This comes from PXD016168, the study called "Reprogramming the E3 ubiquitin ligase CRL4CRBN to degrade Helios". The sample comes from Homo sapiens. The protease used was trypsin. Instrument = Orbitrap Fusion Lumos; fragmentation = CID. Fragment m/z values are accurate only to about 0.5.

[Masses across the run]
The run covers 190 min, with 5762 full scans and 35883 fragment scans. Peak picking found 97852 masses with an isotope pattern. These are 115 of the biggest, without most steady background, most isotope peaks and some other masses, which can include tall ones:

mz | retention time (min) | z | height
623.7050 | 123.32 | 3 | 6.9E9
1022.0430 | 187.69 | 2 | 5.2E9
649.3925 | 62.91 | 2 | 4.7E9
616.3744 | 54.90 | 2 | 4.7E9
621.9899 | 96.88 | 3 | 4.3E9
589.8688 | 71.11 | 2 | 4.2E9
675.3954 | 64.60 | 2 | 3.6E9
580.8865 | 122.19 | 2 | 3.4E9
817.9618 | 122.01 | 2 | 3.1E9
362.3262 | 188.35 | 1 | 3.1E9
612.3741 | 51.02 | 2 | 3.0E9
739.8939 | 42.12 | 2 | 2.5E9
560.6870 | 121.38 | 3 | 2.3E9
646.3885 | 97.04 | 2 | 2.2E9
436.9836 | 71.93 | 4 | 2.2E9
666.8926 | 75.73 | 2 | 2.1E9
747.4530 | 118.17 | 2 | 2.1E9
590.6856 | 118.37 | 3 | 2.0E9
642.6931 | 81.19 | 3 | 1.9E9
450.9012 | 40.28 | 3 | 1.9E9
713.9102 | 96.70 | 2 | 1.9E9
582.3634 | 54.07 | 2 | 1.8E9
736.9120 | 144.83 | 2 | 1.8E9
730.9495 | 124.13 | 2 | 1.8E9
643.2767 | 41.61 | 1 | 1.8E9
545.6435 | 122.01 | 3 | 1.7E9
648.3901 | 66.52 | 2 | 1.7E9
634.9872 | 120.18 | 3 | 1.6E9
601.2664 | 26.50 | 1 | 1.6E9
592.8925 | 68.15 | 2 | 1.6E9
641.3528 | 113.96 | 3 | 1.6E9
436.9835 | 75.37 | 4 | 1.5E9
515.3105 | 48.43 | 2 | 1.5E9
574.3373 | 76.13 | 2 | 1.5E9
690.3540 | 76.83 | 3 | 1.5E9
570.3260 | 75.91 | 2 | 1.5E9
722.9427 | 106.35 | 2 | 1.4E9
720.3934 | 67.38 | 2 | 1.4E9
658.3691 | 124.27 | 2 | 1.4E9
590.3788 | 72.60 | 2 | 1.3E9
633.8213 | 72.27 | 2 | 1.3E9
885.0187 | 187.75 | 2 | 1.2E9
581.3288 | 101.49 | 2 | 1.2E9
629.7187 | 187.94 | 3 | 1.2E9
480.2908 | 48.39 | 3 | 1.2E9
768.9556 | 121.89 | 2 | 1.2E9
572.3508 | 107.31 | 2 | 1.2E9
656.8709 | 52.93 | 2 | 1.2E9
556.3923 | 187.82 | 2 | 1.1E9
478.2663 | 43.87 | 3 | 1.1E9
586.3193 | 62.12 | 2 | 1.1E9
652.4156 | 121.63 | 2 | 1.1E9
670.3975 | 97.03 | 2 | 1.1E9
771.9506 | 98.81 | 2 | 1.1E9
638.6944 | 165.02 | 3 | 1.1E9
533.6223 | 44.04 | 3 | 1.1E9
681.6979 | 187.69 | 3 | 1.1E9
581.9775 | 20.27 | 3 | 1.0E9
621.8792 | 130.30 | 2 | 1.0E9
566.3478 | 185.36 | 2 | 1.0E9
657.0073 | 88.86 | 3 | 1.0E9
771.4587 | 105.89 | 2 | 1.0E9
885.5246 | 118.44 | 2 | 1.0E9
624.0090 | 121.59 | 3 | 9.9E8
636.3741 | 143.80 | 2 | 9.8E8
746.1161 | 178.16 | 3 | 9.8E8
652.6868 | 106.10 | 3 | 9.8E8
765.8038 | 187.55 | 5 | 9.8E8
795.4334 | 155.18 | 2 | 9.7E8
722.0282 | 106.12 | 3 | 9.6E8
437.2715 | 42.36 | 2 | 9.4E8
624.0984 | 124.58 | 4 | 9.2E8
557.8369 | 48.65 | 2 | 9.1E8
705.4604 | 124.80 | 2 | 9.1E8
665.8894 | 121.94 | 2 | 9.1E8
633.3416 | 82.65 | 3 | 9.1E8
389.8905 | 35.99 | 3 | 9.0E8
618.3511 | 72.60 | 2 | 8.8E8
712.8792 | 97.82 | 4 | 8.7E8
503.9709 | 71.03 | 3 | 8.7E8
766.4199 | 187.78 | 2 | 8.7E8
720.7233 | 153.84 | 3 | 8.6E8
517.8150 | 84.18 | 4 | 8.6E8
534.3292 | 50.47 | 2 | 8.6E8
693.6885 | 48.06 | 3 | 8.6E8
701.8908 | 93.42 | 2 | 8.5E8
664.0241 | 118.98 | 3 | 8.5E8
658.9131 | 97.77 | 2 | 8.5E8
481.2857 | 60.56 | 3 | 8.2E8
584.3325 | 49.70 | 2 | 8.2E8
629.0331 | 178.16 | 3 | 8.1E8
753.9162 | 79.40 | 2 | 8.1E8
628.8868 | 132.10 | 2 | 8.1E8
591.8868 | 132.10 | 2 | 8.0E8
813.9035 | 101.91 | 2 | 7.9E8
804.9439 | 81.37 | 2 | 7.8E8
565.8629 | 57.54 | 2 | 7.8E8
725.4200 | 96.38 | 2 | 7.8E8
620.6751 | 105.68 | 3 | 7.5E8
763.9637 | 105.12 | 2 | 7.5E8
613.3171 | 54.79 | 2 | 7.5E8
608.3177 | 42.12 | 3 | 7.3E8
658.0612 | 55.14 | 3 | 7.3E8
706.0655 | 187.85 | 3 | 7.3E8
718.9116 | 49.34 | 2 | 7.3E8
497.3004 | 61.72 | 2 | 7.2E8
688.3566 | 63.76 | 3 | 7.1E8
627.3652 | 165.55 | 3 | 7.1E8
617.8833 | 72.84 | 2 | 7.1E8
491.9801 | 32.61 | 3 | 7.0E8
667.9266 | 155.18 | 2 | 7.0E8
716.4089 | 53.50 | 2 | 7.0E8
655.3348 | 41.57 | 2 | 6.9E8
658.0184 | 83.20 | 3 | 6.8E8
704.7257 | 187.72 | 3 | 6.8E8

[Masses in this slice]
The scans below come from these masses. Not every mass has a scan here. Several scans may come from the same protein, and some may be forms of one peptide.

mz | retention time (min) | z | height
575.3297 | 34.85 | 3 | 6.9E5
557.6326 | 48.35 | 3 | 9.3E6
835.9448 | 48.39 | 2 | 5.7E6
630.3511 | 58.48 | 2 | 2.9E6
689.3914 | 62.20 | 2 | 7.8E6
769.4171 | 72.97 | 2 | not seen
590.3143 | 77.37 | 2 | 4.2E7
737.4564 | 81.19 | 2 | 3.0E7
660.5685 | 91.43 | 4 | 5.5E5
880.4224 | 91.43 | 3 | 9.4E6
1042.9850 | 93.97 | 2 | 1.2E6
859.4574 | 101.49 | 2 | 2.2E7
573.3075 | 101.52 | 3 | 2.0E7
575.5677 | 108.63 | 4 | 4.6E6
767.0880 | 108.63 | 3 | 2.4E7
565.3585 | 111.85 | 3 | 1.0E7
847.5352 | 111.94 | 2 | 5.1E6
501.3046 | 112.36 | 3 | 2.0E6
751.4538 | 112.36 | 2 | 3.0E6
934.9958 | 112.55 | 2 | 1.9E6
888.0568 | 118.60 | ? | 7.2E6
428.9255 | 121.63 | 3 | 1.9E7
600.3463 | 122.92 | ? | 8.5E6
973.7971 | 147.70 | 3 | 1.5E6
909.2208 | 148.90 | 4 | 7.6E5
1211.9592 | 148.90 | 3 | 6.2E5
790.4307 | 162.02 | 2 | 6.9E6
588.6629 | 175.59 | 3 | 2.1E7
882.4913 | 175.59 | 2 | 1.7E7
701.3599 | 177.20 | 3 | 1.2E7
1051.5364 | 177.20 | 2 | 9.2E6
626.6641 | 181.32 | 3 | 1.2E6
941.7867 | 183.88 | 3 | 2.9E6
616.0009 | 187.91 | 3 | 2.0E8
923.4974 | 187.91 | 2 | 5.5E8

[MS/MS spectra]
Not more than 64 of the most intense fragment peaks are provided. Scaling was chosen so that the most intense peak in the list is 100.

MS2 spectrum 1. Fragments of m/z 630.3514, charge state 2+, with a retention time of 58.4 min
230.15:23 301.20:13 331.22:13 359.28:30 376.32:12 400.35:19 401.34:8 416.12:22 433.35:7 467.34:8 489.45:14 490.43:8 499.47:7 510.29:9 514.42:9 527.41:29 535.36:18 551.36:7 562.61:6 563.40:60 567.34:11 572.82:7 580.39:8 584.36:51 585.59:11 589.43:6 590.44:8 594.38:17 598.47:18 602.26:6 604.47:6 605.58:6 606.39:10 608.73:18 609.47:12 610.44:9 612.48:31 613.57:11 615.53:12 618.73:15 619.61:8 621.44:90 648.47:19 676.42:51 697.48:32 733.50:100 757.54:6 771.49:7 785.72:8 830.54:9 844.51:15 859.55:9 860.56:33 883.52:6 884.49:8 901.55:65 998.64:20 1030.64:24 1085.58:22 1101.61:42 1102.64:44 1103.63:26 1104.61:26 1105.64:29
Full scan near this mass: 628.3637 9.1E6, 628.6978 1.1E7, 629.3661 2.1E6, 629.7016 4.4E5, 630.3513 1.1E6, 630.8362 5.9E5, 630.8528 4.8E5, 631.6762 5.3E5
Peak annotations:
| m/z | ion |
|---|---|
| 527.41 | y_5 |
| 584.36 | y_6 +G |
| 697.48 | y_7 +L |
| 844.51 | y_8 +F |
| 901.55 | y_9 +G |
| 359.28 | b_1 +[+229.1629]-E |
| 563.40 | b_3 +GF |
| 676.42 | b_4 +L |
| 733.50 | b_5 +G |
| 830.54 | b_6 +P |
| 998.64 | b_8 +PA |
| 1085.58 | b_9 +S |
| 510.29 | y_5-NH3 |
| 567.34 | y_6-NH3 |
| 883.52 | y_9-H2O |
| 884.49 | y_9-NH3 |
| 331.22 | a_1 |
| 535.36 | a_3 |
| 648.47 | a_4 |
| 621.44 | precursor-H2O(2+) |
Likeliest peptide: [+229.1629]-EGFLGPPASR (99%)
Source protein: Lysine-specific demethylase 6B (KDM6B, O15054)

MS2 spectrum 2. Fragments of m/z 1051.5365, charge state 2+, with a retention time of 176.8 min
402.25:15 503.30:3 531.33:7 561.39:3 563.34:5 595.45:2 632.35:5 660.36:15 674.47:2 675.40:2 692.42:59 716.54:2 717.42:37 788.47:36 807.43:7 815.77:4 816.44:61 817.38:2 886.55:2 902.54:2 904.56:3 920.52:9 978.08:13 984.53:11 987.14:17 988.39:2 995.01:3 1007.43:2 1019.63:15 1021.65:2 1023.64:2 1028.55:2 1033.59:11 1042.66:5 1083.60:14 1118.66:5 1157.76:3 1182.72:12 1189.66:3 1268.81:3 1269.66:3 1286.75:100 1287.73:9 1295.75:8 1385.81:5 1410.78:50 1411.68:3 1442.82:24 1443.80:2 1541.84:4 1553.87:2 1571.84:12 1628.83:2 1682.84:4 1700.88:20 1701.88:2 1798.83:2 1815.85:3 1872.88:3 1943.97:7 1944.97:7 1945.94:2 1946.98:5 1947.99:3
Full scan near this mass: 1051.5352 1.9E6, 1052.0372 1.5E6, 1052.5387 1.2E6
Peak annotations:
| m/z | ion |
|---|---|
| 561.39 | y_5 |
| 692.42 | y_6 +M |
| 807.43 | y_7 +D |
| 920.52 | y_8 +I |
| 1019.63 | y_9 +V |
| 1118.66 | y_10 +V |
| 1189.66 | y_11 +A |
| 1286.75 | y_12 +P |
| 1385.81 | y_13 +V |
| 1442.82 | y_14 +G |
| 1571.84 | y_15 +E |
| 1700.88 | y_16 +E |
| 1815.85 | y_17 +D |
| 402.25 | b_2 +[+229.1629]-GD |
| 531.33 | b_3 +E |
| 660.36 | b_4 +E |
| 717.42 | b_5 +G |
| 816.44 | b_6 +V |
| 984.53 | b_8 +PA |
| 1083.60 | b_9 +V |
| 1182.72 | b_10 +V |
| 1295.75 | b_11 +I |
| 1410.78 | b_12 +D |
| 1541.84 | b_13 +M |
| 1628.83 | b_14 +S |
| 978.08 | b_17(2+) +GLR |
| 674.47 | y_6-H2O |
| 902.54 | y_8-H2O |
| 1268.81 | y_12-H2O |
| 1269.66 | y_12-NH3 |
| 1553.87 | y_15-H2O |
| 1682.84 | y_16-H2O |
| 503.30 | a_3 |
| 632.35 | a_4 |
| 788.47 | a_6 |
| 1042.66 | precursor-H2O(2+) |
| 817.38 | b_6 iso1 |
| 1287.73 | y_12 iso1 |
| 1411.68 | b_12 iso1 |
| 1443.80 | y_14 iso1 |
| 1701.88 | y_16 iso1 |
Likeliest peptide: [+229.1629]-GDEEGVPAVVIDMSGLRE (99%)
Source protein: Plastin-2 (LCP1, P13796)

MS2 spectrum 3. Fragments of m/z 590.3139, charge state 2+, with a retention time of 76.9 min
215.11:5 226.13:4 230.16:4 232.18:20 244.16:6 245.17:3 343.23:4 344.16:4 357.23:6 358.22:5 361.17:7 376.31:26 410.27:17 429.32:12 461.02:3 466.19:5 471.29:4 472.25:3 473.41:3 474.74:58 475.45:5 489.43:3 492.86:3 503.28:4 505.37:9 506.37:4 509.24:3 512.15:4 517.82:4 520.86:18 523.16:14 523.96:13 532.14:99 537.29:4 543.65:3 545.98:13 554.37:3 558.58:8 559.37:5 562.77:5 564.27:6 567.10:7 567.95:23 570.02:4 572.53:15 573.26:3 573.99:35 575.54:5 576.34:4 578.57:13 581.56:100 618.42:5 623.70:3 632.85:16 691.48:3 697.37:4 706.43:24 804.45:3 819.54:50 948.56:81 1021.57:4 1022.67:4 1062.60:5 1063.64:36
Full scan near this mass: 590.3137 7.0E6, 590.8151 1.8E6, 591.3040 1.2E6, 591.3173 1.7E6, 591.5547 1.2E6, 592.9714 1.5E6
Peak annotations:
| m/z | ion |
|---|---|
| 232.18 | y_2 +NV |
| 361.17 | y_3 +E |
| 429.32 | b_2 +[+229.1629]-QA |
| 706.43 | b_4 +YN |
| 819.54 | b_5 +L |
| 948.56 | b_6 +E |
| 1062.60 | b_7 +N |
| 215.11 | y_2-NH3 |
| 343.23 | y_3-H2O |
| 804.45 | y_7-H2O |
| 581.56 | precursor-H2O(2+) |
Likeliest peptide: [+229.1629]-QAYNLENV (99%)
Source protein: Protein polybromo-1 (PBRM1, Q86U86)

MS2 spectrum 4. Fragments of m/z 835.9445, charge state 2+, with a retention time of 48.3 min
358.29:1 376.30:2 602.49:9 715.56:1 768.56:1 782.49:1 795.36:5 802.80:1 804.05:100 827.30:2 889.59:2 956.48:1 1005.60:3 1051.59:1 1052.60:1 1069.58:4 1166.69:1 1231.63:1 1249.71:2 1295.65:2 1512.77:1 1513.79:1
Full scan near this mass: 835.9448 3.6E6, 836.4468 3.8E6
Peak annotations:
| m/z | ion |
|---|---|
| 376.30 | y_1 +K[+229.1629] |
| 602.49 | y_3 +PE |
| 715.56 | y_4 +L |
| 956.48 | b_6 |
| 1069.58 | b_7 +L |
| 1295.65 | b_9 +PE |
| 1051.59 | b_7-H2O |
Likeliest peptide: [+229.1629]-QM[+15.9949]NYSSLPEK[+229.1629] (99%)
Source protein: Ras-related protein Rap-2c (RAP2C, Q9Y3L5)

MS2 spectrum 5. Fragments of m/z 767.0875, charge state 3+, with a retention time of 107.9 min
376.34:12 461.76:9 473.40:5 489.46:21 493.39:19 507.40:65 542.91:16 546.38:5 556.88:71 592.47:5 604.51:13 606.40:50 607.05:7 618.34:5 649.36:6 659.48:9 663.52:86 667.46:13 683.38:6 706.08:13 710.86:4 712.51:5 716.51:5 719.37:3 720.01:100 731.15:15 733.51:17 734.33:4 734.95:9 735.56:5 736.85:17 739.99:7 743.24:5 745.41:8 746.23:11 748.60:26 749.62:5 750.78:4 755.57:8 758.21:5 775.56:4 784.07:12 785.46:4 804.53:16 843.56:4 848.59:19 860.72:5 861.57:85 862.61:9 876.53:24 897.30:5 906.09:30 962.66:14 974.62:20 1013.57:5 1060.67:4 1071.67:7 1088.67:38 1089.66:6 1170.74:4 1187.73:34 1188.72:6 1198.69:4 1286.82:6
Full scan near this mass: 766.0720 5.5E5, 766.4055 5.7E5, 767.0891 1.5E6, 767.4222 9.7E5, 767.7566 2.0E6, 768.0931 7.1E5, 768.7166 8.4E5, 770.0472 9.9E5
Peak annotations:
| m/z | ion |
|---|---|
| 376.34 | y_1 +K[+229.1629] |
| 489.46 | y_2 +L |
| 604.51 | y_3 +D |
| 733.51 | y_4 +E |
| 804.53 | y_5 +A |
| 861.57 | y_6 +G |
| 974.62 | y_7 +I |
| 1088.67 | y_8 +N |
| 1187.73 | y_9 +V |
| 1286.82 | y_10 +V |
| 712.51 | y_11(2+) +H |
| 546.38 | b_4 |
| 659.48 | b_5 +I |
| 876.53 | b_7 +GC[+57.0215] |
| 1013.57 | b_8 +H |
| 507.40 | b_8(2+) |
| 556.88 | b_9(2+) +V |
| 606.40 | b_10(2+) +V |
| 663.52 | b_11(2+) +N |
| 720.01 | b_12(2+) +I |
| 748.60 | b_13(2+) +G |
| 784.07 | b_14(2+) +A |
| 848.59 | b_15(2+) +E |
| 906.09 | b_16(2+) +D |
| 962.66 | b_17(2+) +L |
| 843.56 | y_6-H2O |
| 1071.67 | y_8-NH3 |
| 1170.74 | y_9-NH3 |
| 734.33 | y_4 iso1 |
| 862.61 | y_6 iso1 |
| 1089.66 | y_8 iso1 |
| 1188.72 | y_9 iso1 |
Likeliest peptide: [+229.1629]-SASAIGC[+57.0215]HVVNIGAEDLK[+229.1629] (99%)
Source protein: Plastin-2 (LCP1, P13796)

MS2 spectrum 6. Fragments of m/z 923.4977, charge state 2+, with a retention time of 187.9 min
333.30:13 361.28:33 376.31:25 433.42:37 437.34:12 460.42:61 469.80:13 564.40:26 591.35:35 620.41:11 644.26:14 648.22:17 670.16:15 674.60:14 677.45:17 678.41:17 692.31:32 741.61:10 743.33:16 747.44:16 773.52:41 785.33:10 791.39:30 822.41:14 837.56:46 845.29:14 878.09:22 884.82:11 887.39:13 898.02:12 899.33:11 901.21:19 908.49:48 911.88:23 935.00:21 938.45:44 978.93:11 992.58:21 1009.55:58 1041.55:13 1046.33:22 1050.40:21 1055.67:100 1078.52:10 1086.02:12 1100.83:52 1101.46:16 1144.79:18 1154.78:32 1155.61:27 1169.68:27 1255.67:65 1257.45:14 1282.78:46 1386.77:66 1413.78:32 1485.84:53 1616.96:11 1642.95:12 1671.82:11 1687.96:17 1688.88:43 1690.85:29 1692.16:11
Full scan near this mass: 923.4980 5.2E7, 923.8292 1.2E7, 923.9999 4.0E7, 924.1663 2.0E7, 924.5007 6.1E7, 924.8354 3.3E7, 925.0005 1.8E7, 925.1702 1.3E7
Peak annotations:
| m/z | ion |
|---|---|
| 376.31 | y_1 +K[+229.1629] |
| 433.42 | y_2 +G |
| 564.40 | y_3 +M |
| 677.45 | y_4 +L |
| 837.56 | y_5 +C[+57.0215] |
| 908.49 | y_6 +A |
| 1055.67 | y_7 +F |
| 1154.78 | y_8 +V |
| 1255.67 | y_9 +T |
| 1386.77 | y_10 +M |
| 1485.84 | y_11 +V |
| 361.28 | b_1 +[+229.1629]-M |
| 460.42 | b_2 +V |
| 591.35 | b_3 +M |
| 692.31 | b_4 +T |
| 791.39 | b_5 +V |
| 938.45 | b_6 +F |
| 1009.55 | b_7 +A |
| 1169.68 | b_8 +C[+57.0215] |
| 1282.78 | b_9 +L |
| 1413.78 | b_10 +M |
| 674.60 | b_4-H2O |
| 773.52 | b_5-H2O |
| 333.30 | a_1 |
| 1155.61 | y_8 iso1 |
Likeliest peptide: [+229.1629]-MVMTVFAC[+57.0215]LMGK[+229.1629] (99%)
Source protein: Plastin-2 (LCP1, P13796) (or a close relative)

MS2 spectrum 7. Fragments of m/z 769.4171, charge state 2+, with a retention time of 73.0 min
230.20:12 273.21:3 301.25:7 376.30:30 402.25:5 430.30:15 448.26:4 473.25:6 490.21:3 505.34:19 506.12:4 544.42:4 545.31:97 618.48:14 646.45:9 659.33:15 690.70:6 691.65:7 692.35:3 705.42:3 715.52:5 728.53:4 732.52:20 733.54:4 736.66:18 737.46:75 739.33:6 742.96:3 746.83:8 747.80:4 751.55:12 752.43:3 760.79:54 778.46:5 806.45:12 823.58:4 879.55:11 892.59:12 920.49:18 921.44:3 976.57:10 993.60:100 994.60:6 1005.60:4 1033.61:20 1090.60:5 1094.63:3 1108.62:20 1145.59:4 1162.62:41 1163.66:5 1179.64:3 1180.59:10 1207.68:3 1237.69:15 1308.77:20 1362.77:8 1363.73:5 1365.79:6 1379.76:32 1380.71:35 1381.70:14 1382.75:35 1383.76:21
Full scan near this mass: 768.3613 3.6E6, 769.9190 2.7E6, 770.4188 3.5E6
Peak annotations:
| m/z | ion |
|---|---|
| 376.30 | y_1 +K[+229.1629] |
| 505.34 | y_2 +E |
| 618.48 | y_3 +L |
| 732.52 | y_4 +N |
| 879.55 | y_5 +F |
| 993.60 | y_6 +N |
| 1108.62 | y_7 +D |
| 1237.69 | y_8 +E |
| 301.25 | b_1 +[+229.1629]-A |
| 430.30 | b_2 +E |
| 545.31 | b_3 +D |
| 659.33 | b_4 +N |
| 806.45 | b_5 +F |
| 920.49 | b_6 +N |
| 1033.61 | b_7 +L |
| 1162.62 | b_8 +E |
| 715.52 | y_4-NH3 |
| 976.57 | y_6-NH3 |
| 1090.60 | y_7-H2O |
| 1145.59 | b_8-NH3 |
| 273.21 | a_1 |
| 402.25 | a_2 |
| 778.46 | a_5 |
| 1005.60 | a_7 |
| 760.79 | precursor-H2O(2+) |
| 733.54 | y_4 iso1 |
| 921.44 | b_6 iso1 |
| 994.60 | y_6 iso1 |
| 1163.66 | b_8 iso1 |
Likeliest peptide: [+229.1629]-AEDNFNLEK[+229.1629] (99%)
Source protein: Protein polybromo-1 (PBRM1, Q86U86)

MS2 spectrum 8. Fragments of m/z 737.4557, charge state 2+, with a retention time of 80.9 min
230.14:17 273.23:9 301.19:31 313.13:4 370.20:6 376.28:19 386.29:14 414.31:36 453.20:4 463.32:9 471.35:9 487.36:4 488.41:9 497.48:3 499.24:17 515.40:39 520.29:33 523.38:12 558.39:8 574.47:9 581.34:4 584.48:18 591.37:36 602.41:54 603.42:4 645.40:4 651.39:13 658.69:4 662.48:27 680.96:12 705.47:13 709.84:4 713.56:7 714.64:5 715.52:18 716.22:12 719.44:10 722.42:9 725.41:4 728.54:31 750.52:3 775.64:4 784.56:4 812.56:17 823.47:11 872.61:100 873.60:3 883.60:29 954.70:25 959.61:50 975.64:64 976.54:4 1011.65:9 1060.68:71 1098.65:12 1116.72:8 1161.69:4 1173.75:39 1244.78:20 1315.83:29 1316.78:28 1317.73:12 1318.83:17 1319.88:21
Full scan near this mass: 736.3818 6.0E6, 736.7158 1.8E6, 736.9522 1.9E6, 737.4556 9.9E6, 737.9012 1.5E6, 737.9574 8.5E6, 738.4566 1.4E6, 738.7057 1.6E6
Peak annotations:
| m/z | ion |
|---|---|
| 376.28 | y_1 +K[+229.1629] |
| 463.32 | y_2 +S |
| 520.29 | y_3 +G |
| 591.37 | y_4 +A |
| 662.48 | y_5 +A |
| 775.64 | y_6 +L |
| 872.61 | y_7 +P |
| 959.61 | y_8 +S |
| 1060.68 | y_9 +T |
| 1173.75 | y_10 +I |
| 301.19 | b_1 +[+229.1629]-A |
| 414.31 | b_2 +I |
| 515.40 | b_3 +T |
| 602.41 | b_4 +S |
| 812.56 | b_6 +PL |
| 883.60 | b_7 +A |
| 954.70 | b_8 +A |
| 1011.65 | b_9 +G |
| 1098.65 | b_10 +S |
| 645.40 | y_5-NH3 |
| 471.35 | y_8-H2O(2+) |
| 497.48 | b_3-H2O |
| 584.48 | b_4-H2O |
| 273.23 | a_1 |
| 386.29 | a_2 |
| 487.36 | a_3 |
| 784.56 | a_6 |
| 574.47 | a_4 or y_4-NH3 |
| 728.54 | precursor-H2O(2+) |
| 603.42 | b_4 iso1 |
| 873.60 | y_7 iso1 |
Likeliest peptide: [+229.1629]-AITSPLAAGSK[+229.1629] (99%)
Source protein: HMG domain-containing protein 4 (HMGXB4, Q9UGU5)

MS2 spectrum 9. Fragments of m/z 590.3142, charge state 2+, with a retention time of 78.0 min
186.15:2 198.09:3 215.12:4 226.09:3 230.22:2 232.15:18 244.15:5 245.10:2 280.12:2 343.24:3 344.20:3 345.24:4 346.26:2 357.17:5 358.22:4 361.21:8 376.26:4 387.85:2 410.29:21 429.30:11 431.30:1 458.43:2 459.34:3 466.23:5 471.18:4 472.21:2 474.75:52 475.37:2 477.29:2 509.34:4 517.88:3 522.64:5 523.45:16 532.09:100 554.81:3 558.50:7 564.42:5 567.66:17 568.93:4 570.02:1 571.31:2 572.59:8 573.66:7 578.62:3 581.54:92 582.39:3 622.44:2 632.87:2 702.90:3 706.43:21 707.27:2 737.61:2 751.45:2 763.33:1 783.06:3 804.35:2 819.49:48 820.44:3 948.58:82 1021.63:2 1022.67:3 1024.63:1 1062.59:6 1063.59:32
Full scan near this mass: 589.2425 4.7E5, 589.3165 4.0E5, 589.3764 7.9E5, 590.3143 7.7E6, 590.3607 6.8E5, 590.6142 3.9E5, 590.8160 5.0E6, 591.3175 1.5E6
The same precursor as scan 3. The peaks in common include scan 3's b_2, b_4, b_5, b_6, b_7, y_2 and y_3.
Peak annotations:
| m/z | ion |
|---|---|
| 232.15 | y_2 +NV |
| 361.21 | y_3 +E |
| 751.45 | y_6 +YNL |
| 358.22 | b_1 +[+229.1629]-Q |
| 429.30 | b_2 +A |
| 706.43 | b_4 +YN |
| 819.49 | b_5 +L |
| 948.58 | b_6 +E |
| 1062.59 | b_7 +N |
| 215.12 | y_2-NH3 |
| 343.24 | y_3-H2O |
| 564.42 | a_3 |
| 581.54 | precursor-H2O(2+) |
| 707.27 | b_4 iso1 |
| 820.44 | b_5 iso1 |
Likeliest peptide: [+229.1629]-QAYNLENV (99%)
Source protein: Protein polybromo-1 (PBRM1, Q86U86)

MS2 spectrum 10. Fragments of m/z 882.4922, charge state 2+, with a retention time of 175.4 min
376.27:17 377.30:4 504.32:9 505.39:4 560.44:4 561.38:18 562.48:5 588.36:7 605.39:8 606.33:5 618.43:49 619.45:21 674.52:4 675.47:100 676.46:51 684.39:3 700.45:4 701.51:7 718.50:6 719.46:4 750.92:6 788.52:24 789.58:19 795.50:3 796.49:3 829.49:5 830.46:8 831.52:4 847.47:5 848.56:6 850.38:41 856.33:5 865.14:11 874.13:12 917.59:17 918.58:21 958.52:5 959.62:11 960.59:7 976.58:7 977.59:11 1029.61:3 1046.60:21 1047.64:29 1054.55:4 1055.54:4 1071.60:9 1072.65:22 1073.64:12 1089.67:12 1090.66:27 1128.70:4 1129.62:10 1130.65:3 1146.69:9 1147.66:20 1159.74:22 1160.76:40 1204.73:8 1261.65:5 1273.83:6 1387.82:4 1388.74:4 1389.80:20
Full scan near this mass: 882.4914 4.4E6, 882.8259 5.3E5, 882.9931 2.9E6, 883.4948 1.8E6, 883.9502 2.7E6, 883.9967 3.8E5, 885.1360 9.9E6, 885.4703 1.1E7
Peak annotations:
| m/z | ion |
|---|---|
| 376.27 | y_1 +K[+229.1629] |
| 504.32 | y_2 +Q |
| 561.38 | y_3 +G |
| 618.43 | y_4 +G |
| 675.47 | y_5 +G |
| 788.52 | y_6 +I |
| 917.59 | y_7 +E |
| 1046.60 | y_8 +E |
| 1159.74 | y_9 +L |
| 605.39 | b_5 |
| 718.50 | b_6 +L |
| 847.47 | b_7 +E |
| 976.58 | b_8 +E |
| 1089.67 | b_9 +I |
| 1146.69 | b_10 +G |
| 1388.74 | b_13 +GGQ |
| 1029.61 | y_8-NH3 |
| 588.36 | b_5-NH3 |
| 700.45 | b_6-H2O |
| 701.51 | b_6-NH3 |
| 829.49 | b_7-H2O |
| 830.46 | b_7-NH3 |
| 958.52 | b_8-H2O |
| 1071.60 | b_9-H2O |
| 1072.65 | b_9-NH3 |
| 1128.70 | b_10-H2O |
| 1129.62 | b_10-NH3 |
| 377.30 | y_1 iso1 |
| 505.39 | y_2 iso1 |
| 562.48 | y_3 iso1 |
| 619.45 | y_4 iso1 |
| 676.46 | y_5 iso1 |
| 831.52 | b_7-NH3 iso1 |
| 1073.64 | b_9-NH3 iso1 |
| 1130.65 | b_10-NH3 iso1 |
Likeliest peptide: YTLNILEEIGGGQK[+229.1629] (99%)
Source protein: Plastin-2 (LCP1, P13796)

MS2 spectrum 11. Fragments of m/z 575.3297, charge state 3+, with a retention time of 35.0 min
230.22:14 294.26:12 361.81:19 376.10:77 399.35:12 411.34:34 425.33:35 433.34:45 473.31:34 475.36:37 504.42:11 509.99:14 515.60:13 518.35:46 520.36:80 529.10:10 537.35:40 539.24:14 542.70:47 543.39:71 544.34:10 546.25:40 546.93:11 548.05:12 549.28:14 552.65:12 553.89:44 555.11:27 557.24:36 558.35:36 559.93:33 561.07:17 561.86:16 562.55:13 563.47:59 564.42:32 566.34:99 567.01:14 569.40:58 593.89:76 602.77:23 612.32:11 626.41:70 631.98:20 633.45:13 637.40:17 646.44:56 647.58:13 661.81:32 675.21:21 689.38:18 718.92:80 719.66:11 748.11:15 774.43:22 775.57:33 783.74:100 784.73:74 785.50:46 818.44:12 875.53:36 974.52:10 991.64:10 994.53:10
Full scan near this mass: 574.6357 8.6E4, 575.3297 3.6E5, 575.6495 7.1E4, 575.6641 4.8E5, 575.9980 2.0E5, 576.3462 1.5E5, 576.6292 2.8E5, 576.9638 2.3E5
Peak annotations:
| m/z | ion |
|---|---|
| 473.31 | y_4 |
| 689.38 | y_6 +SE |
| 818.44 | y_7 +E |
| 875.53 | y_8 +G |
| 974.52 | y_9 +V |
| 294.26 | b_1(2+) +[+229.1629]-K[+229.1629] |
| 425.33 | b_3(2+) +YV |
| 518.35 | b_5(2+) +GE |
| 626.41 | b_7(2+) +SE |
| 661.81 | b_8(2+) +A |
| 718.92 | b_9(2+) +N |
| 775.57 | b_10(2+) +I |
Likeliest peptide: [+229.1629]-K[+229.1629]YVGESEANIR (99%)
Source protein: Vesicle-fusing ATPase (NSF, P46459)

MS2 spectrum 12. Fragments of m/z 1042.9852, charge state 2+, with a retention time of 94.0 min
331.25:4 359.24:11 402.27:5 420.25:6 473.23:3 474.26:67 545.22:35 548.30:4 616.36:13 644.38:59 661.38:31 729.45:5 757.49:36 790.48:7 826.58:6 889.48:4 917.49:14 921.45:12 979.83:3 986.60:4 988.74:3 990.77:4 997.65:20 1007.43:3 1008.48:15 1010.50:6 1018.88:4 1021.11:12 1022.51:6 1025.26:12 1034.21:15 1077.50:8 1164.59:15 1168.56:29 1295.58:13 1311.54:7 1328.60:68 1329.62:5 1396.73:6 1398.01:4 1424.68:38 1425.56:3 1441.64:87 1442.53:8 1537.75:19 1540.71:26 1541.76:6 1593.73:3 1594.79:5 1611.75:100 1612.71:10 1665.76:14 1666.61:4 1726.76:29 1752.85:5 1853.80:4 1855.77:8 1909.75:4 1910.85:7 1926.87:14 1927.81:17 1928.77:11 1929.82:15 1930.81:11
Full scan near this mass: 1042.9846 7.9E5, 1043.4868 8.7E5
Peak annotations:
| m/z | ion |
|---|---|
| 420.25 | y_4 |
| 548.30 | y_5 +Q |
| 661.38 | y_6 +L |
| 790.48 | y_7 +E |
| 921.45 | y_8 +M |
| 1008.48 | y_9 +S |
| 1168.56 | y_10 +C[+57.0215] |
| 1328.60 | y_11 +C[+57.0215] |
| 1441.64 | y_12 +L |
| 1540.71 | y_13 +V |
| 1611.75 | y_14 +A |
| 1726.76 | y_15 +D |
| 359.24 | b_1 +[+229.1629]-E |
| 474.26 | b_2 +D |
| 545.22 | b_3 +A |
| 644.38 | b_4 +V |
| 757.49 | b_5 +L |
| 917.49 | b_6 +C[+57.0215] |
| 1077.50 | b_7 +C[+57.0215] |
| 1164.59 | b_8 +S |
| 1295.58 | b_9 +M |
| 1424.68 | b_10 +E |
| 1537.75 | b_11 +L |
| 1665.76 | b_12 +Q |
| 1752.85 | b_13 +S |
| 1853.80 | b_14 +T |
| 1910.85 | b_15 +G |
| 402.27 | y_4-H2O |
| 1311.54 | y_11-NH3 |
| 1593.73 | y_14-H2O |
| 1594.79 | y_14-NH3 |
| 331.25 | a_1 |
| 616.36 | a_4 |
| 729.45 | a_5 |
| 889.48 | a_6 |
| 1396.73 | a_10 |
| 1034.21 | precursor-H2O(2+) |
| 1329.62 | y_11 iso1 |
| 1425.56 | b_10 iso1 |
| 1442.53 | y_12 iso1 |
| 1541.76 | y_13 iso1 |
| 1612.71 | y_14 iso1 |
| 1666.61 | b_12 iso1 |
Likeliest peptide: [+229.1629]-EDAVLC[+57.0215]C[+57.0215]SMELQSTGR (99%)
Source protein: CBP80/20-dependent translation initiation factor (CTIF, O43310)

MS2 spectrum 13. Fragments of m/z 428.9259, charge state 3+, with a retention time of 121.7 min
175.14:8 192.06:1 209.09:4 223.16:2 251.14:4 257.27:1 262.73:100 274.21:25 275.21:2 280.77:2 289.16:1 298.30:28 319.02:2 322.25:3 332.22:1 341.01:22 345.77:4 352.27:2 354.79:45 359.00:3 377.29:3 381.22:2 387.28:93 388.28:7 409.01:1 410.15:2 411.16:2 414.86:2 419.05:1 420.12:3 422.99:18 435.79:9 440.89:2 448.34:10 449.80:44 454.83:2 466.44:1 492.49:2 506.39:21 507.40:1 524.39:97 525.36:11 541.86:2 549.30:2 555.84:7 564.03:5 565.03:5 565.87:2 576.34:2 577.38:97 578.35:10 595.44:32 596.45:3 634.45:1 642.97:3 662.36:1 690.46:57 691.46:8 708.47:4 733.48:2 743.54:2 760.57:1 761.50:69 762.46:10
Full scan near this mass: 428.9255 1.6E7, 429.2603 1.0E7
Peak annotations:
| m/z | ion |
|---|---|
| 175.14 | y_1 +R |
| 274.21 | y_2 +V |
| 387.28 | y_3 +L |
| 524.39 | y_4 +H |
| 262.73 | y_4(2+) |
| 595.44 | y_5 +A |
| 298.30 | y_5(2+) |
| 708.47 | y_6 +L |
| 354.79 | y_6(2+) |
| 454.83 | y_8(2+) +AE |
| 377.29 | b_1 +[+229.1629]-F |
| 448.34 | b_2 +A |
| 577.38 | b_3 +E |
| 690.46 | b_4 +L |
| 761.50 | b_5 +A |
| 449.80 | b_6(2+) +H |
| 506.39 | b_7(2+) +L |
| 555.84 | b_8(2+) +V |
| 549.30 | a_3 |
| 422.99 | precursor-H2O(3+) |
| 388.28 | y_3 iso1 |
| 525.36 | y_4 iso1 |
| 578.35 | b_3 iso1 |
| 596.45 | y_5 iso1 |
| 691.46 | b_4 iso1 |
| 762.46 | b_5 iso1 |
Likeliest peptide: [+229.1629]-FAELAHLVR (99%)
Source protein: Huntingtin (HTT, P42858)

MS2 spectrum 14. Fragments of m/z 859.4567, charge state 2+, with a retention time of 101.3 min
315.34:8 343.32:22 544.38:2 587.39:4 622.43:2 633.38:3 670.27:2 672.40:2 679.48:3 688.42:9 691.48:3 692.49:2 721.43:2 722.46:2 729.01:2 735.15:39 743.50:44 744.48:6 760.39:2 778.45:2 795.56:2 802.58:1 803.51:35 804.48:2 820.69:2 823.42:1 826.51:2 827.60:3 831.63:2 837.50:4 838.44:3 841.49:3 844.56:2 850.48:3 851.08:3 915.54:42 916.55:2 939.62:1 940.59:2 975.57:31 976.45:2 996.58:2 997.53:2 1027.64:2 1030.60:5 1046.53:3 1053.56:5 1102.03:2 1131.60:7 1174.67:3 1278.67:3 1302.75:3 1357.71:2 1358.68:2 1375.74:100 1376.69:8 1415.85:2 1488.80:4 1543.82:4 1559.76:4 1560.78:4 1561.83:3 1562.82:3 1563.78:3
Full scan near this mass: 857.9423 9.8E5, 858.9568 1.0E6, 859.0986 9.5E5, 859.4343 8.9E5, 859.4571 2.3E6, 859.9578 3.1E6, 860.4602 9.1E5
Peak annotations:
| m/z | ion |
|---|---|
| 544.38 | y_4 |
| 672.40 | y_5 +Q |
| 743.50 | y_6 +A |
| 915.54 | y_8 +GD |
| 1030.60 | y_9 +D |
| 1131.60 | y_10 +T |
| 1278.67 | y_11 +F |
| 1375.74 | y_12 +P |
| 343.32 | b_1 +[+229.1629]-L |
| 587.39 | b_3 +PF |
| 803.51 | b_5 +TD |
| 975.57 | b_7 +GD |
| 1046.53 | b_8 +A |
| 1174.67 | b_9 +Q |
| 1302.75 | b_10 +Q |
| 1415.85 | b_11 +L |
| 1543.82 | b_12 +Q |
| 841.49 | y_7-NH3 |
| 1357.71 | y_12-H2O |
| 679.48 | y_12-H2O(2+) |
| 315.34 | a_1 |
| 688.42 | b_4 or y_12(2+) |
| 850.48 | precursor-H2O(2+) |
| 744.48 | y_6 iso1 |
| 804.48 | b_5 iso1 |
| 916.55 | y_8 iso1 |
| 976.45 | b_7 iso1 |
| 1376.69 | y_12 iso1 |
Likeliest peptide: [+229.1629]-LPFTDGDAQQLQR (99%)
Source protein: Rap1 GTPase-activating protein 2 (RAP1GAP2, Q684P5)

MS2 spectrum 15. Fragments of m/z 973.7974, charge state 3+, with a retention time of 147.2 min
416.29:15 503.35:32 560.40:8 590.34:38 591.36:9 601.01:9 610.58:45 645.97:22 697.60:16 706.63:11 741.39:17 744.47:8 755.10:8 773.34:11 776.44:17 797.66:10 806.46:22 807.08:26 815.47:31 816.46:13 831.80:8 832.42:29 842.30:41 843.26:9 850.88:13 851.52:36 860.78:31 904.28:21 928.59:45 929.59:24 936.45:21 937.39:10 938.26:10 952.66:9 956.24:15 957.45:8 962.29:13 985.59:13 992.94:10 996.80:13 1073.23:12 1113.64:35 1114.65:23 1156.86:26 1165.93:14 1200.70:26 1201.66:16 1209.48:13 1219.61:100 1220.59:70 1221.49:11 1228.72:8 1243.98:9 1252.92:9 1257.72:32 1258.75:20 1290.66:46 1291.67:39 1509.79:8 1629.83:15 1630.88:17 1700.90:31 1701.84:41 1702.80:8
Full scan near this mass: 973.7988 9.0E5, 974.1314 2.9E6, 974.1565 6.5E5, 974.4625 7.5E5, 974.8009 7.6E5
Peak annotations:
| m/z | ion |
|---|---|
| 416.29 | y_4 |
| 590.34 | y_6 +SS |
| 776.44 | y_8 +SV |
| 936.45 | y_9 +C[+57.0215] |
| 1219.61 | y_11 +PW |
| 610.58 | y_11(2+) |
| 1290.66 | y_12 +A |
| 645.97 | y_12(2+) |
| 755.10 | y_14(2+) +SM |
| 831.80 | y_16(2+) +PG |
| 860.78 | y_17(2+) +G |
| 904.28 | y_18(2+) +S |
| 996.80 | y_20(2+) +GQ |
| 560.40 | b_4 |
| 744.47 | b_6 +PS |
| 928.59 | b_8 +AL |
| 985.59 | b_9 +G |
| 1113.64 | b_10 +Q |
| 1200.70 | b_11 +S |
| 601.01 | b_11(2+) |
| 1257.72 | b_12 +G |
| 706.63 | b_14(2+) +PG |
| 1629.83 | b_16 +SM |
| 1700.90 | b_17 +A |
| 850.88 | b_17(2+) |
| 992.94 | b_19(2+) +PW |
| 1165.93 | b_22(2+) +C[+57.0215]SV |
| 1252.92 | b_24(2+) +SS |
| 697.60 | b_14-H2O(2+) |
| 806.46 | b_16-H2O(2+) |
| 842.30 | b_17-H2O(2+) |
| 503.35 | y_5 or b_3 |
| 815.47 | b_7 or b_16(2+) |
| 1209.48 | b_23(2+) or y_25(2+) |
| 591.36 | y_6 iso1 |
| 929.59 | b_8 iso1 |
| 937.39 | y_9 iso1 |
| 1114.65 | b_10 iso1 |
| 1201.66 | b_11 iso1 |
| 1220.59 | y_11 iso1 |
| 1258.75 | b_12 iso1 |
| 1291.67 | y_12 iso1 |
| 1630.88 | b_16 iso1 |
Likeliest peptide: [+229.1629]-AAMGPSALGQSGPGSMAPWC[+57.0215]SVSSGPSR (99%)
Source protein: THO complex subunit 3 (THOC3, Q96J01)

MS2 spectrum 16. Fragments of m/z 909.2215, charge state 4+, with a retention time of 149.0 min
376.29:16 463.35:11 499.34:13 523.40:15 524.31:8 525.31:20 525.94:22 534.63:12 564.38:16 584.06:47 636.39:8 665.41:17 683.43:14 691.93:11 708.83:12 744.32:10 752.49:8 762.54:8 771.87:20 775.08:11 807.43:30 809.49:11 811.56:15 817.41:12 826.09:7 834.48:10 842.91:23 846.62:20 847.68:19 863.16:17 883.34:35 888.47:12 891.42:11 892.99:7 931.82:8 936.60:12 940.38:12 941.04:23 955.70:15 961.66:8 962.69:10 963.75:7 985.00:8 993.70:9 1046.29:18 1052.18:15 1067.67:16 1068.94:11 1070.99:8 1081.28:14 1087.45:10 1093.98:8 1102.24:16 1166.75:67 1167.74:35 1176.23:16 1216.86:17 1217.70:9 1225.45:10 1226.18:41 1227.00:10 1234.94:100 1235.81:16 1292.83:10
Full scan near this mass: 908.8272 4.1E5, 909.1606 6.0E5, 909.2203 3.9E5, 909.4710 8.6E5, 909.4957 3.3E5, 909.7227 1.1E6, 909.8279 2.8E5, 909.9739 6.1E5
Peak annotations:
| m/z | ion |
|---|---|
| 376.29 | y_1 +K[+229.1629] |
| 463.35 | y_2 +S |
| 564.38 | y_3 +T |
| 665.41 | y_4 +T |
| 752.49 | y_5 +S |
| 809.49 | y_6 +G |
| 993.70 | y_8 +PS |
| 525.94 | y_9(2+) +G |
| 691.93 | y_13(2+) |
| 834.48 | y_16(2+) +NGN |
| 863.16 | y_17(2+) +G |
| 1070.99 | y_21(2+) |
| 1234.94 | y_25(2+) |
| 499.34 | b_3 +[+229.1629]-VGL |
| 683.43 | b_5 +PS |
| 1067.67 | b_9 |
| 1166.75 | b_10 +V |
| 584.06 | b_10(2+) |
| 955.70 | b_18(2+) |
| 762.54 | b_6-H2O |
| 936.60 | b_8-H2O |
| 1292.83 | b_26(2+) or a_12 |
| 1167.74 | b_10 iso1 |
Likeliest peptide: [+229.1629]-VGLPSPSSLVPGSSSQLSGNGNSGTSGPSGSTTSK[+229.1629] (99%)
Source protein: Integrator complex subunit 12 (INTS12, Q96CB8)

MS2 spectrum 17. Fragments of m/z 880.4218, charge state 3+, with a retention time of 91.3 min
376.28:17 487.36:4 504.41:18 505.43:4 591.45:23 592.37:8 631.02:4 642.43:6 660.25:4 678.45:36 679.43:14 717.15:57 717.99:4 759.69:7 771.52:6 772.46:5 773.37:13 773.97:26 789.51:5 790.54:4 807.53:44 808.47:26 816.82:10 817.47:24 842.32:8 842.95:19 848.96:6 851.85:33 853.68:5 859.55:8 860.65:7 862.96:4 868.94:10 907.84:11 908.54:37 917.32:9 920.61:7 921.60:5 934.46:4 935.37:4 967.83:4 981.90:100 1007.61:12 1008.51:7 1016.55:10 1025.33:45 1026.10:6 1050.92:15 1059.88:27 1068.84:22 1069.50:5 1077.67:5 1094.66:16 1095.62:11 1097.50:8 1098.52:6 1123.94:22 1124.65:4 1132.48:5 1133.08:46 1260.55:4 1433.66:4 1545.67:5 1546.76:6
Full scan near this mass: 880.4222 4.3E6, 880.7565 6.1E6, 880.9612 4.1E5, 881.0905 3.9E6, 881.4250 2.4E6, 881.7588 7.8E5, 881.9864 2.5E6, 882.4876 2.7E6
Peak annotations:
| m/z | ion |
|---|---|
| 376.28 | y_1 +K[+229.1629] |
| 504.41 | y_2 +Q |
| 591.45 | y_3 +S |
| 678.45 | y_4 +S |
| 807.53 | y_5 +E |
| 920.61 | y_6 +L |
| 1007.61 | y_7 +S |
| 1094.66 | y_8 +S |
| 853.68 | y_13(2+) |
| 771.52 | b_5 |
| 934.46 | b_6 +Y |
| 1097.50 | b_7 +Y |
| 1260.55 | b_8 +Y |
| 631.02 | b_8(2+) |
| 717.15 | b_10(2+) +GD |
| 1545.67 | b_11 +I |
| 773.37 | b_11(2+) |
| 816.82 | b_12(2+) +S |
| 917.32 | b_14(2+) +SL |
| 981.90 | b_15(2+) +E |
| 1025.33 | b_16(2+) +S |
| 1068.84 | b_17(2+) +S |
| 1132.48 | b_18(2+) +Q |
| 487.36 | y_2-NH3 |
| 789.51 | y_5-H2O |
| 1077.67 | y_8-NH3 |
| 1069.50 | a_7 |
| 1123.94 | b_18-H2O(2+) or b_18-NH3(2+) |
| 505.43 | y_2 iso1 |
| 592.37 | y_3 iso1 |
| 679.43 | y_4 iso1 |
| 808.47 | y_5 iso1 |
| 1008.51 | y_7 iso1 |
| 1095.62 | y_8 iso1 |
| 1098.52 | b_7 iso1 |
Likeliest peptide: [+229.1629]-HSSDDYYYGDISSLESSQK[+229.1629] (99%)
Source protein: HMG domain-containing protein 4 (HMGXB4, Q9UGU5)

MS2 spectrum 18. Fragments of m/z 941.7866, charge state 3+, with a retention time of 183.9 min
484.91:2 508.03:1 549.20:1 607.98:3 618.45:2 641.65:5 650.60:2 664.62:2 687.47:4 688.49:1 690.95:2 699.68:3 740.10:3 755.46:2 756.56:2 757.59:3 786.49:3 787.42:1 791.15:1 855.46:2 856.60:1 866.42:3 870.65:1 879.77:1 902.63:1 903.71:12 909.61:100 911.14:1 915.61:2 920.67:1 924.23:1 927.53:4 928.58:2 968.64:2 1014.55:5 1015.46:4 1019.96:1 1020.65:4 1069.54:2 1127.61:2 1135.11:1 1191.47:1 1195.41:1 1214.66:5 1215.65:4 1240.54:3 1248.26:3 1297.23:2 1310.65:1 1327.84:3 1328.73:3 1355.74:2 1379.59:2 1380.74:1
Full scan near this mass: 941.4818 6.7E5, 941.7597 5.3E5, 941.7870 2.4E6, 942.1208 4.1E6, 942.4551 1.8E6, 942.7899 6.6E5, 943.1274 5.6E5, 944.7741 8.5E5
Peak annotations:
| m/z | ion |
|---|---|
| 755.46 | y_6 |
| 927.53 | y_8 +GD |
| 1014.55 | y_9 +S |
| 1127.61 | y_10 +L |
| 1214.66 | y_11 +S |
| 607.98 | y_11(2+) |
| 1327.84 | y_12 +I |
| 664.62 | y_12(2+) |
| 757.59 | y_14(2+) +SV |
| 687.47 | b_5 |
| 786.49 | b_6 +V |
| 855.46 | b_7-H3PO4 |
| 1379.59 | b_11-H2O |
| 740.10 | b_12-H2O(2+) |
| 909.61 | precursor-H3PO4(3+) |
| 688.49 | b_5 iso1 |
| 787.42 | b_6 iso1 |
| 928.58 | y_8 iso1 |
| 1215.65 | y_11 iso1 |
| 1380.74 | b_11-H2O iso1 |
Likeliest peptide: [+229.1629]-DGVADVS[+79.9663]IEDSVISLSGDHC[+57.0215]IIGR (95%)
Source protein: Superoxide dismutase [Cu-Zn] (SOD1, P00441)

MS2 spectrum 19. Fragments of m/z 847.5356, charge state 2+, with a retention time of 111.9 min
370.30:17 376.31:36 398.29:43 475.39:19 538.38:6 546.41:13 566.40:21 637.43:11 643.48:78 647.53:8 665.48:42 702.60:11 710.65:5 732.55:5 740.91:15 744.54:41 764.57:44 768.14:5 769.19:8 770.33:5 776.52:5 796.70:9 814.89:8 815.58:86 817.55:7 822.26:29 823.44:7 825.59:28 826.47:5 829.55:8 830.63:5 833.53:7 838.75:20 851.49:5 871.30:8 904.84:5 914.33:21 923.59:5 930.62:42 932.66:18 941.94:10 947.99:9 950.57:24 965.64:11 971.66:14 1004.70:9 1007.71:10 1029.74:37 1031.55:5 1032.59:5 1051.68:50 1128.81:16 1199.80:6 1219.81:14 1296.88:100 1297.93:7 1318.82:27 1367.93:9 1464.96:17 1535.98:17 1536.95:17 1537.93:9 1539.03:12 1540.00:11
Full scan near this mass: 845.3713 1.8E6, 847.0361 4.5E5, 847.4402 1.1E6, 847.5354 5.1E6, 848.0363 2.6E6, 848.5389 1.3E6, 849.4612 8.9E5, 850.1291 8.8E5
Peak annotations:
| m/z | ion |
|---|---|
| 376.31 | y_1 +K[+229.1629] |
| 475.39 | y_2 +V |
| 546.41 | y_3 +A |
| 643.48 | y_4 +P |
| 744.54 | y_5 +T |
| 930.62 | y_7 +SV |
| 1029.74 | y_8 +V |
| 1128.81 | y_9 +V |
| 1199.80 | y_10 +A |
| 1296.88 | y_11 +P |
| 1367.93 | y_12 +A |
| 398.29 | b_2 +[+229.1629]-PA |
| 566.40 | b_4 +PA |
| 665.48 | b_5 +V |
| 764.57 | b_6 +V |
| 851.49 | b_7 +S |
| 950.57 | b_8 +V |
| 1051.68 | b_9 +T |
| 1219.81 | b_11 +PA |
| 1318.82 | b_12 +V |
| 825.59 | y_6-H2O |
| 647.53 | b_5-H2O |
| 833.53 | b_7-H2O |
| 932.66 | b_8-H2O |
| 370.30 | a_2 |
| 538.38 | a_4 |
| 637.43 | a_5 |
| 838.75 | precursor-H2O(2+) |
| 1297.93 | y_11 iso1 |
Likeliest peptide: [+229.1629]-PAPAVVSVTPAVK[+229.1629] (99%)
Source protein: Integrator complex subunit 12 (INTS12, Q96CB8)

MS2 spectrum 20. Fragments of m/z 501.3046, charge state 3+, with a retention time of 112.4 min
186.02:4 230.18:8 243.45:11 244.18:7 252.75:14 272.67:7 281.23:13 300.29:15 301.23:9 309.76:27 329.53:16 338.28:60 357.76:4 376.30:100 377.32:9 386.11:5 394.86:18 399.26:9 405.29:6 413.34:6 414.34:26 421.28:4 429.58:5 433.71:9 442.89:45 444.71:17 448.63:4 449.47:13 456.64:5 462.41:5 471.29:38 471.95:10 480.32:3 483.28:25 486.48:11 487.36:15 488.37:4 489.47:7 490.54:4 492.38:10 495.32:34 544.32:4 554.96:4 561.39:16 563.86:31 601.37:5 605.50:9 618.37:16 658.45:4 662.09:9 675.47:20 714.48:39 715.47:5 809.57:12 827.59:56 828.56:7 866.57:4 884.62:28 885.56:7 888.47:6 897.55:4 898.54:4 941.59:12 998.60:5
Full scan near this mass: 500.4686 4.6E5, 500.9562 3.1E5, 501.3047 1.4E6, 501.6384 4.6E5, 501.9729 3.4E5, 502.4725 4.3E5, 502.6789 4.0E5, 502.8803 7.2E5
Against scan 10, the neutral mass is about 262.08 Da lighter. Shared peaks include that scan's y_1, y_3, y_4 and y_5. Shifted by that mass: that scan's b_8 to 714.48 (b_4 here), b_9 to 827.59 (b_5 here), b_10 to 884.62 (b_6 here).
Peak annotations:
| m/z | ion |
|---|---|
| 376.30 | y_1 +K[+229.1629] |
| 252.75 | y_2(2+) +Q |
| 561.39 | y_3 +G |
| 281.23 | y_3(2+) |
| 618.37 | y_4 +G |
| 309.76 | y_4(2+) |
| 675.47 | y_5 +G |
| 338.28 | y_5(2+) |
| 394.86 | y_6(2+) +I |
| 714.48 | b_4 |
| 827.59 | b_5 +I |
| 414.34 | b_5(2+) |
| 884.62 | b_6 +G |
| 442.89 | b_6(2+) |
| 941.59 | b_7 +G |
| 471.29 | b_7(2+) |
| 998.60 | b_8 +G |
| 563.86 | b_9(2+) +Q |
| 487.36 | y_2-NH3 |
| 601.37 | y_4-NH3 |
| 658.45 | y_5-NH3 |
| 809.57 | b_5-H2O |
| 405.29 | b_5-H2O(2+) |
| 866.57 | b_6-H2O |
| 462.41 | b_7-H2O(2+) |
| 554.96 | b_9-H2O(2+) |
| 495.32 | precursor-H2O(3+) |
| 377.32 | y_1 iso1 |
| 488.37 | y_2-NH3 iso1 |
| 715.47 | b_4 iso1 |
| 828.56 | b_5 iso1 |
| 885.56 | b_6 iso1 |
Likeliest peptide: [+229.1629]-ILEEIGGGQK[+229.1629] (99%)
Source protein: Plastin-2 (LCP1, P13796)

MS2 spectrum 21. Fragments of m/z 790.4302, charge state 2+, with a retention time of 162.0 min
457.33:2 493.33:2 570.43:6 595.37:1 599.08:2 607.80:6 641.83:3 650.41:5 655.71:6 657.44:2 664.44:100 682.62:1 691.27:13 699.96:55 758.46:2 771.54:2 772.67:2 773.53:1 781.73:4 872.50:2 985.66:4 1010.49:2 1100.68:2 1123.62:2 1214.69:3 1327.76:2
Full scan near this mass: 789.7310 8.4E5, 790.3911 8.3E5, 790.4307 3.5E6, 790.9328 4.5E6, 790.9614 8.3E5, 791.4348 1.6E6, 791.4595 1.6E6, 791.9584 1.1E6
Peak annotations:
| m/z | ion |
|---|---|
| 595.37 | y_5 |
| 1010.49 | y_9 |
| 1123.62 | y_10 +L |
| 457.33 | b_2 +[+229.1629]-QV |
| 570.43 | b_3 +L |
| 657.44 | b_4 +S |
| 771.54 | b_5 +N |
| 872.50 | b_6 +T |
| 985.66 | b_7 +L |
| 1100.68 | b_8 +D |
| 1214.69 | b_9 +N |
| 1327.76 | b_10 +I |
| 691.27 | y_6-NH3 |
Likeliest peptide: [+229.1629]-QVLSNTLDNIAY (99%)
Source protein: HMG domain-containing protein 4 (HMGXB4, Q9UGU5)

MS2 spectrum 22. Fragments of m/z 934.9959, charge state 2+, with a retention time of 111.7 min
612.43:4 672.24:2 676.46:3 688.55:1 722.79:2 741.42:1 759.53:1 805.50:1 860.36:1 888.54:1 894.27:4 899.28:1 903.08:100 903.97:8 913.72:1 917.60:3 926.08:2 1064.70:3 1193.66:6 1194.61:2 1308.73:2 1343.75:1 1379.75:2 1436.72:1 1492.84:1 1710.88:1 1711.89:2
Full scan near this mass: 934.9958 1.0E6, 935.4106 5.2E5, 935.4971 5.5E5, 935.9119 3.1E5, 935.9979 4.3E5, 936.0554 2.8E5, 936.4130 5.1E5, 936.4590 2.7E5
Peak annotations:
| m/z | ion |
|---|---|
| 1193.66 | y_9 |
| 676.46 | b_4 |
| 917.60 | b_7 +SPG |
| 1194.61 | y_9 iso1 |
Likeliest peptide: [+229.1629]-ASQC[+57.0215]SPGPEGHRK[+229.1629] (25%); [+229.1629]-LENC[+57.0215]N[+0.9840]YAVELGK[+229.1629] (10%)

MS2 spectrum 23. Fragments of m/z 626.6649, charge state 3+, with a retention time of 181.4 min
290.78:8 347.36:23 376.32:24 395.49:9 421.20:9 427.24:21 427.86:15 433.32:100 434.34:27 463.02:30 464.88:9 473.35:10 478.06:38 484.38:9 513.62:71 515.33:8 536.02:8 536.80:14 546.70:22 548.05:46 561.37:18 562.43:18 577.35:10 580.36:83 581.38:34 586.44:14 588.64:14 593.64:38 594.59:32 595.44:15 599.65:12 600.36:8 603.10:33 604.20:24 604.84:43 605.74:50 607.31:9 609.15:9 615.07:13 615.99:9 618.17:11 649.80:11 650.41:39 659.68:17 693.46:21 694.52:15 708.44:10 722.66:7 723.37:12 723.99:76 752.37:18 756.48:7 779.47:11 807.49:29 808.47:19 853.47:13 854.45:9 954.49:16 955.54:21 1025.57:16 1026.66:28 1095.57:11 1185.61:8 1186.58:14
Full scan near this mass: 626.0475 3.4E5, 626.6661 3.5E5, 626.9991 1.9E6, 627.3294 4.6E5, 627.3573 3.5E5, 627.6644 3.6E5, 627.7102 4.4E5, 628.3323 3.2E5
Peak annotations:
| m/z | ion |
|---|---|
| 376.32 | y_1 +K[+229.1629] |
| 433.32 | y_2 +G |
| 580.36 | y_3 +M[+15.9949] |
| 290.78 | y_3(2+) |
| 693.46 | y_4 +L |
| 347.36 | y_4(2+) |
| 853.47 | y_5 +C[+57.0215] |
| 427.24 | y_5(2+) |
| 463.02 | y_6(2+) +A |
| 607.31 | b_3 +[+229.1629]-M[+15.9949]VM |
| 708.44 | b_4 +T |
| 807.49 | b_5 +V |
| 954.49 | b_6 +F |
| 478.06 | b_6(2+) |
| 1025.57 | b_7 +A |
| 513.62 | b_7(2+) |
| 1185.61 | b_8 +C[+57.0215] |
| 593.64 | b_8(2+) |
| 649.80 | b_9(2+) +L |
| 723.37 | b_10(2+) +M[+15.9949] |
| 779.47 | a_5 |
| 434.34 | y_2 iso1 |
| 581.38 | y_3 iso1 |
| 808.47 | b_5 iso1 |
| 854.45 | y_5 iso1 |
Likeliest peptide: [+229.1629]-M[+15.9949]VMTVFAC[+57.0215]LM[+15.9949]GK[+229.1629] (65%); [+229.1629]-MVM[+15.9949]TVFAC[+57.0215]LM[+15.9949]GK[+229.1629] (35%)
The site of the modification is ambiguous.
Source protein: Plastin-2 (LCP1, P13796) (or a close relative)

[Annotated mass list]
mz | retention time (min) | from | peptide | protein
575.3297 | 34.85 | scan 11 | [+229.1629]-K[+229.1629]YVGESEANIR | NSF
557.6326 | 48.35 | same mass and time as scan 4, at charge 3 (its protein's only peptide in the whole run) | [+229.1629]-QM[+15.9949]NYSSLPEK[+229.1629] | RAP2C (rests on one peptide)
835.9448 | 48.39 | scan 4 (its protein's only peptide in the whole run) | [+229.1629]-QM[+15.9949]NYSSLPEK[+229.1629] | RAP2C (rests on one peptide)
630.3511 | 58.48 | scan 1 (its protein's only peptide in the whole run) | [+229.1629]-EGFLGPPASR | KDM6B (rests on one peptide)
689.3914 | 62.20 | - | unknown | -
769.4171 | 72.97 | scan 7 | [+229.1629]-AEDNFNLEK[+229.1629] | PBRM1
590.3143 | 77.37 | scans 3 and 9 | [+229.1629]-QAYNLENV | PBRM1
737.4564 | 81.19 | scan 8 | [+229.1629]-AITSPLAAGSK[+229.1629] | HMGXB4
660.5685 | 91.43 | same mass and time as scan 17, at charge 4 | [+229.1629]-HSSDDYYYGDISSLESSQK[+229.1629] | HMGXB4
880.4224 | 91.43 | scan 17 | [+229.1629]-HSSDDYYYGDISSLESSQK[+229.1629] | HMGXB4
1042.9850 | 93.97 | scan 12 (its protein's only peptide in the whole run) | [+229.1629]-EDAVLC[+57.0215]C[+57.0215]SMELQSTGR | CTIF (rests on one peptide)
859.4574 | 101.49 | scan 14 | [+229.1629]-LPFTDGDAQQLQR | RAP1GAP2
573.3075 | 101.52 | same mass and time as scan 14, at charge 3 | [+229.1629]-LPFTDGDAQQLQR | RAP1GAP2
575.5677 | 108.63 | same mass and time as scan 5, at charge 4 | [+229.1629]-SASAIGC[+57.0215]HVVNIGAEDLK[+229.1629] | LCP1
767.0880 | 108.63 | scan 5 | [+229.1629]-SASAIGC[+57.0215]HVVNIGAEDLK[+229.1629] | LCP1
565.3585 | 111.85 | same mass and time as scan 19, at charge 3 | [+229.1629]-PAPAVVSVTPAVK[+229.1629] | INTS12
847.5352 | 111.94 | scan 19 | [+229.1629]-PAPAVVSVTPAVK[+229.1629] | INTS12
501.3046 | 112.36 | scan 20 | [+229.1629]-ILEEIGGGQK[+229.1629] | LCP1
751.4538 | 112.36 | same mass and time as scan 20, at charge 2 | [+229.1629]-ILEEIGGGQK[+229.1629] | LCP1
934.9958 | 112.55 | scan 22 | [+229.1629]-ASQC[+57.0215]SPGPEGHRK[+229.1629] (only a guess) | -
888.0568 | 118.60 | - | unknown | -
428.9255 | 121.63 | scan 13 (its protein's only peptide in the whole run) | [+229.1629]-FAELAHLVR | HTT (rests on one peptide)
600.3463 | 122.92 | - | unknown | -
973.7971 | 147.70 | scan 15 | [+229.1629]-AAMGPSALGQSGPGSMAPWC[+57.0215]SVSSGPSR | THOC3
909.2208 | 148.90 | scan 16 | [+229.1629]-VGLPSPSSLVPGSSSQLSGNGNSGTSGPSGSTTSK[+229.1629] | INTS12
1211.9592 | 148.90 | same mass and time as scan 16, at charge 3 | [+229.1629]-VGLPSPSSLVPGSSSQLSGNGNSGTSGPSGSTTSK[+229.1629] | INTS12
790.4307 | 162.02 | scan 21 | [+229.1629]-QVLSNTLDNIAY | HMGXB4
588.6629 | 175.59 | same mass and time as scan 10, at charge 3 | YTLNILEEIGGGQK[+229.1629] | LCP1
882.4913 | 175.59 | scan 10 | YTLNILEEIGGGQK[+229.1629] | LCP1
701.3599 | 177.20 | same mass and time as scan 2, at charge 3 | [+229.1629]-GDEEGVPAVVIDMSGLRE | LCP1
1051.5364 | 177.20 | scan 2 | [+229.1629]-GDEEGVPAVVIDMSGLRE | LCP1
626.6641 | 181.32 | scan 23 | [+229.1629]-M[+15.9949]VMTVFAC[+57.0215]LM[+15.9949]GK[+229.1629] (site uncertain) | LCP1 (or a close relative)
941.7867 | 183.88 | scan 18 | [+229.1629]-DGVADVS[+79.9663]IEDSVISLSGDHC[+57.0215]IIGR | SOD1
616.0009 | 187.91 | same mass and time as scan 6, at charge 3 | [+229.1629]-MVMTVFAC[+57.0215]LMGK[+229.1629] | LCP1 (or a close relative)
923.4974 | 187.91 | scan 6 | [+229.1629]-MVMTVFAC[+57.0215]LMGK[+229.1629] | LCP1 (or a close relative)

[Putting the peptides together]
- Scans 2, 5, 6, 10, 20 and 23: 5 peptides of Plastin-2 (LCP1, P13796). These scans cover residues 200-217, 310-327, 502-515 and 611-622 of its 627 residues. 1 of the peptides could also come from a close relative.
- Scans 3, 7 and 9: 2 peptides of Protein polybromo-1 (PBRM1, Q86U86). These scans cover residues 1121-1129 and 1682-1689 of its 1689 residues.
- Scans 8, 17 and 21: 3 peptides of HMG domain-containing protein 4 (HMGXB4, Q9UGU5). These scans cover residues 78-96, 115-125 and 585-596 of its 601 residues.
- Scans 16 and 19: 2 peptides of Integrator complex subunit 12 (INTS12, Q96CB8). These scans cover residues 230-242 and 385-419 of its 462 residues.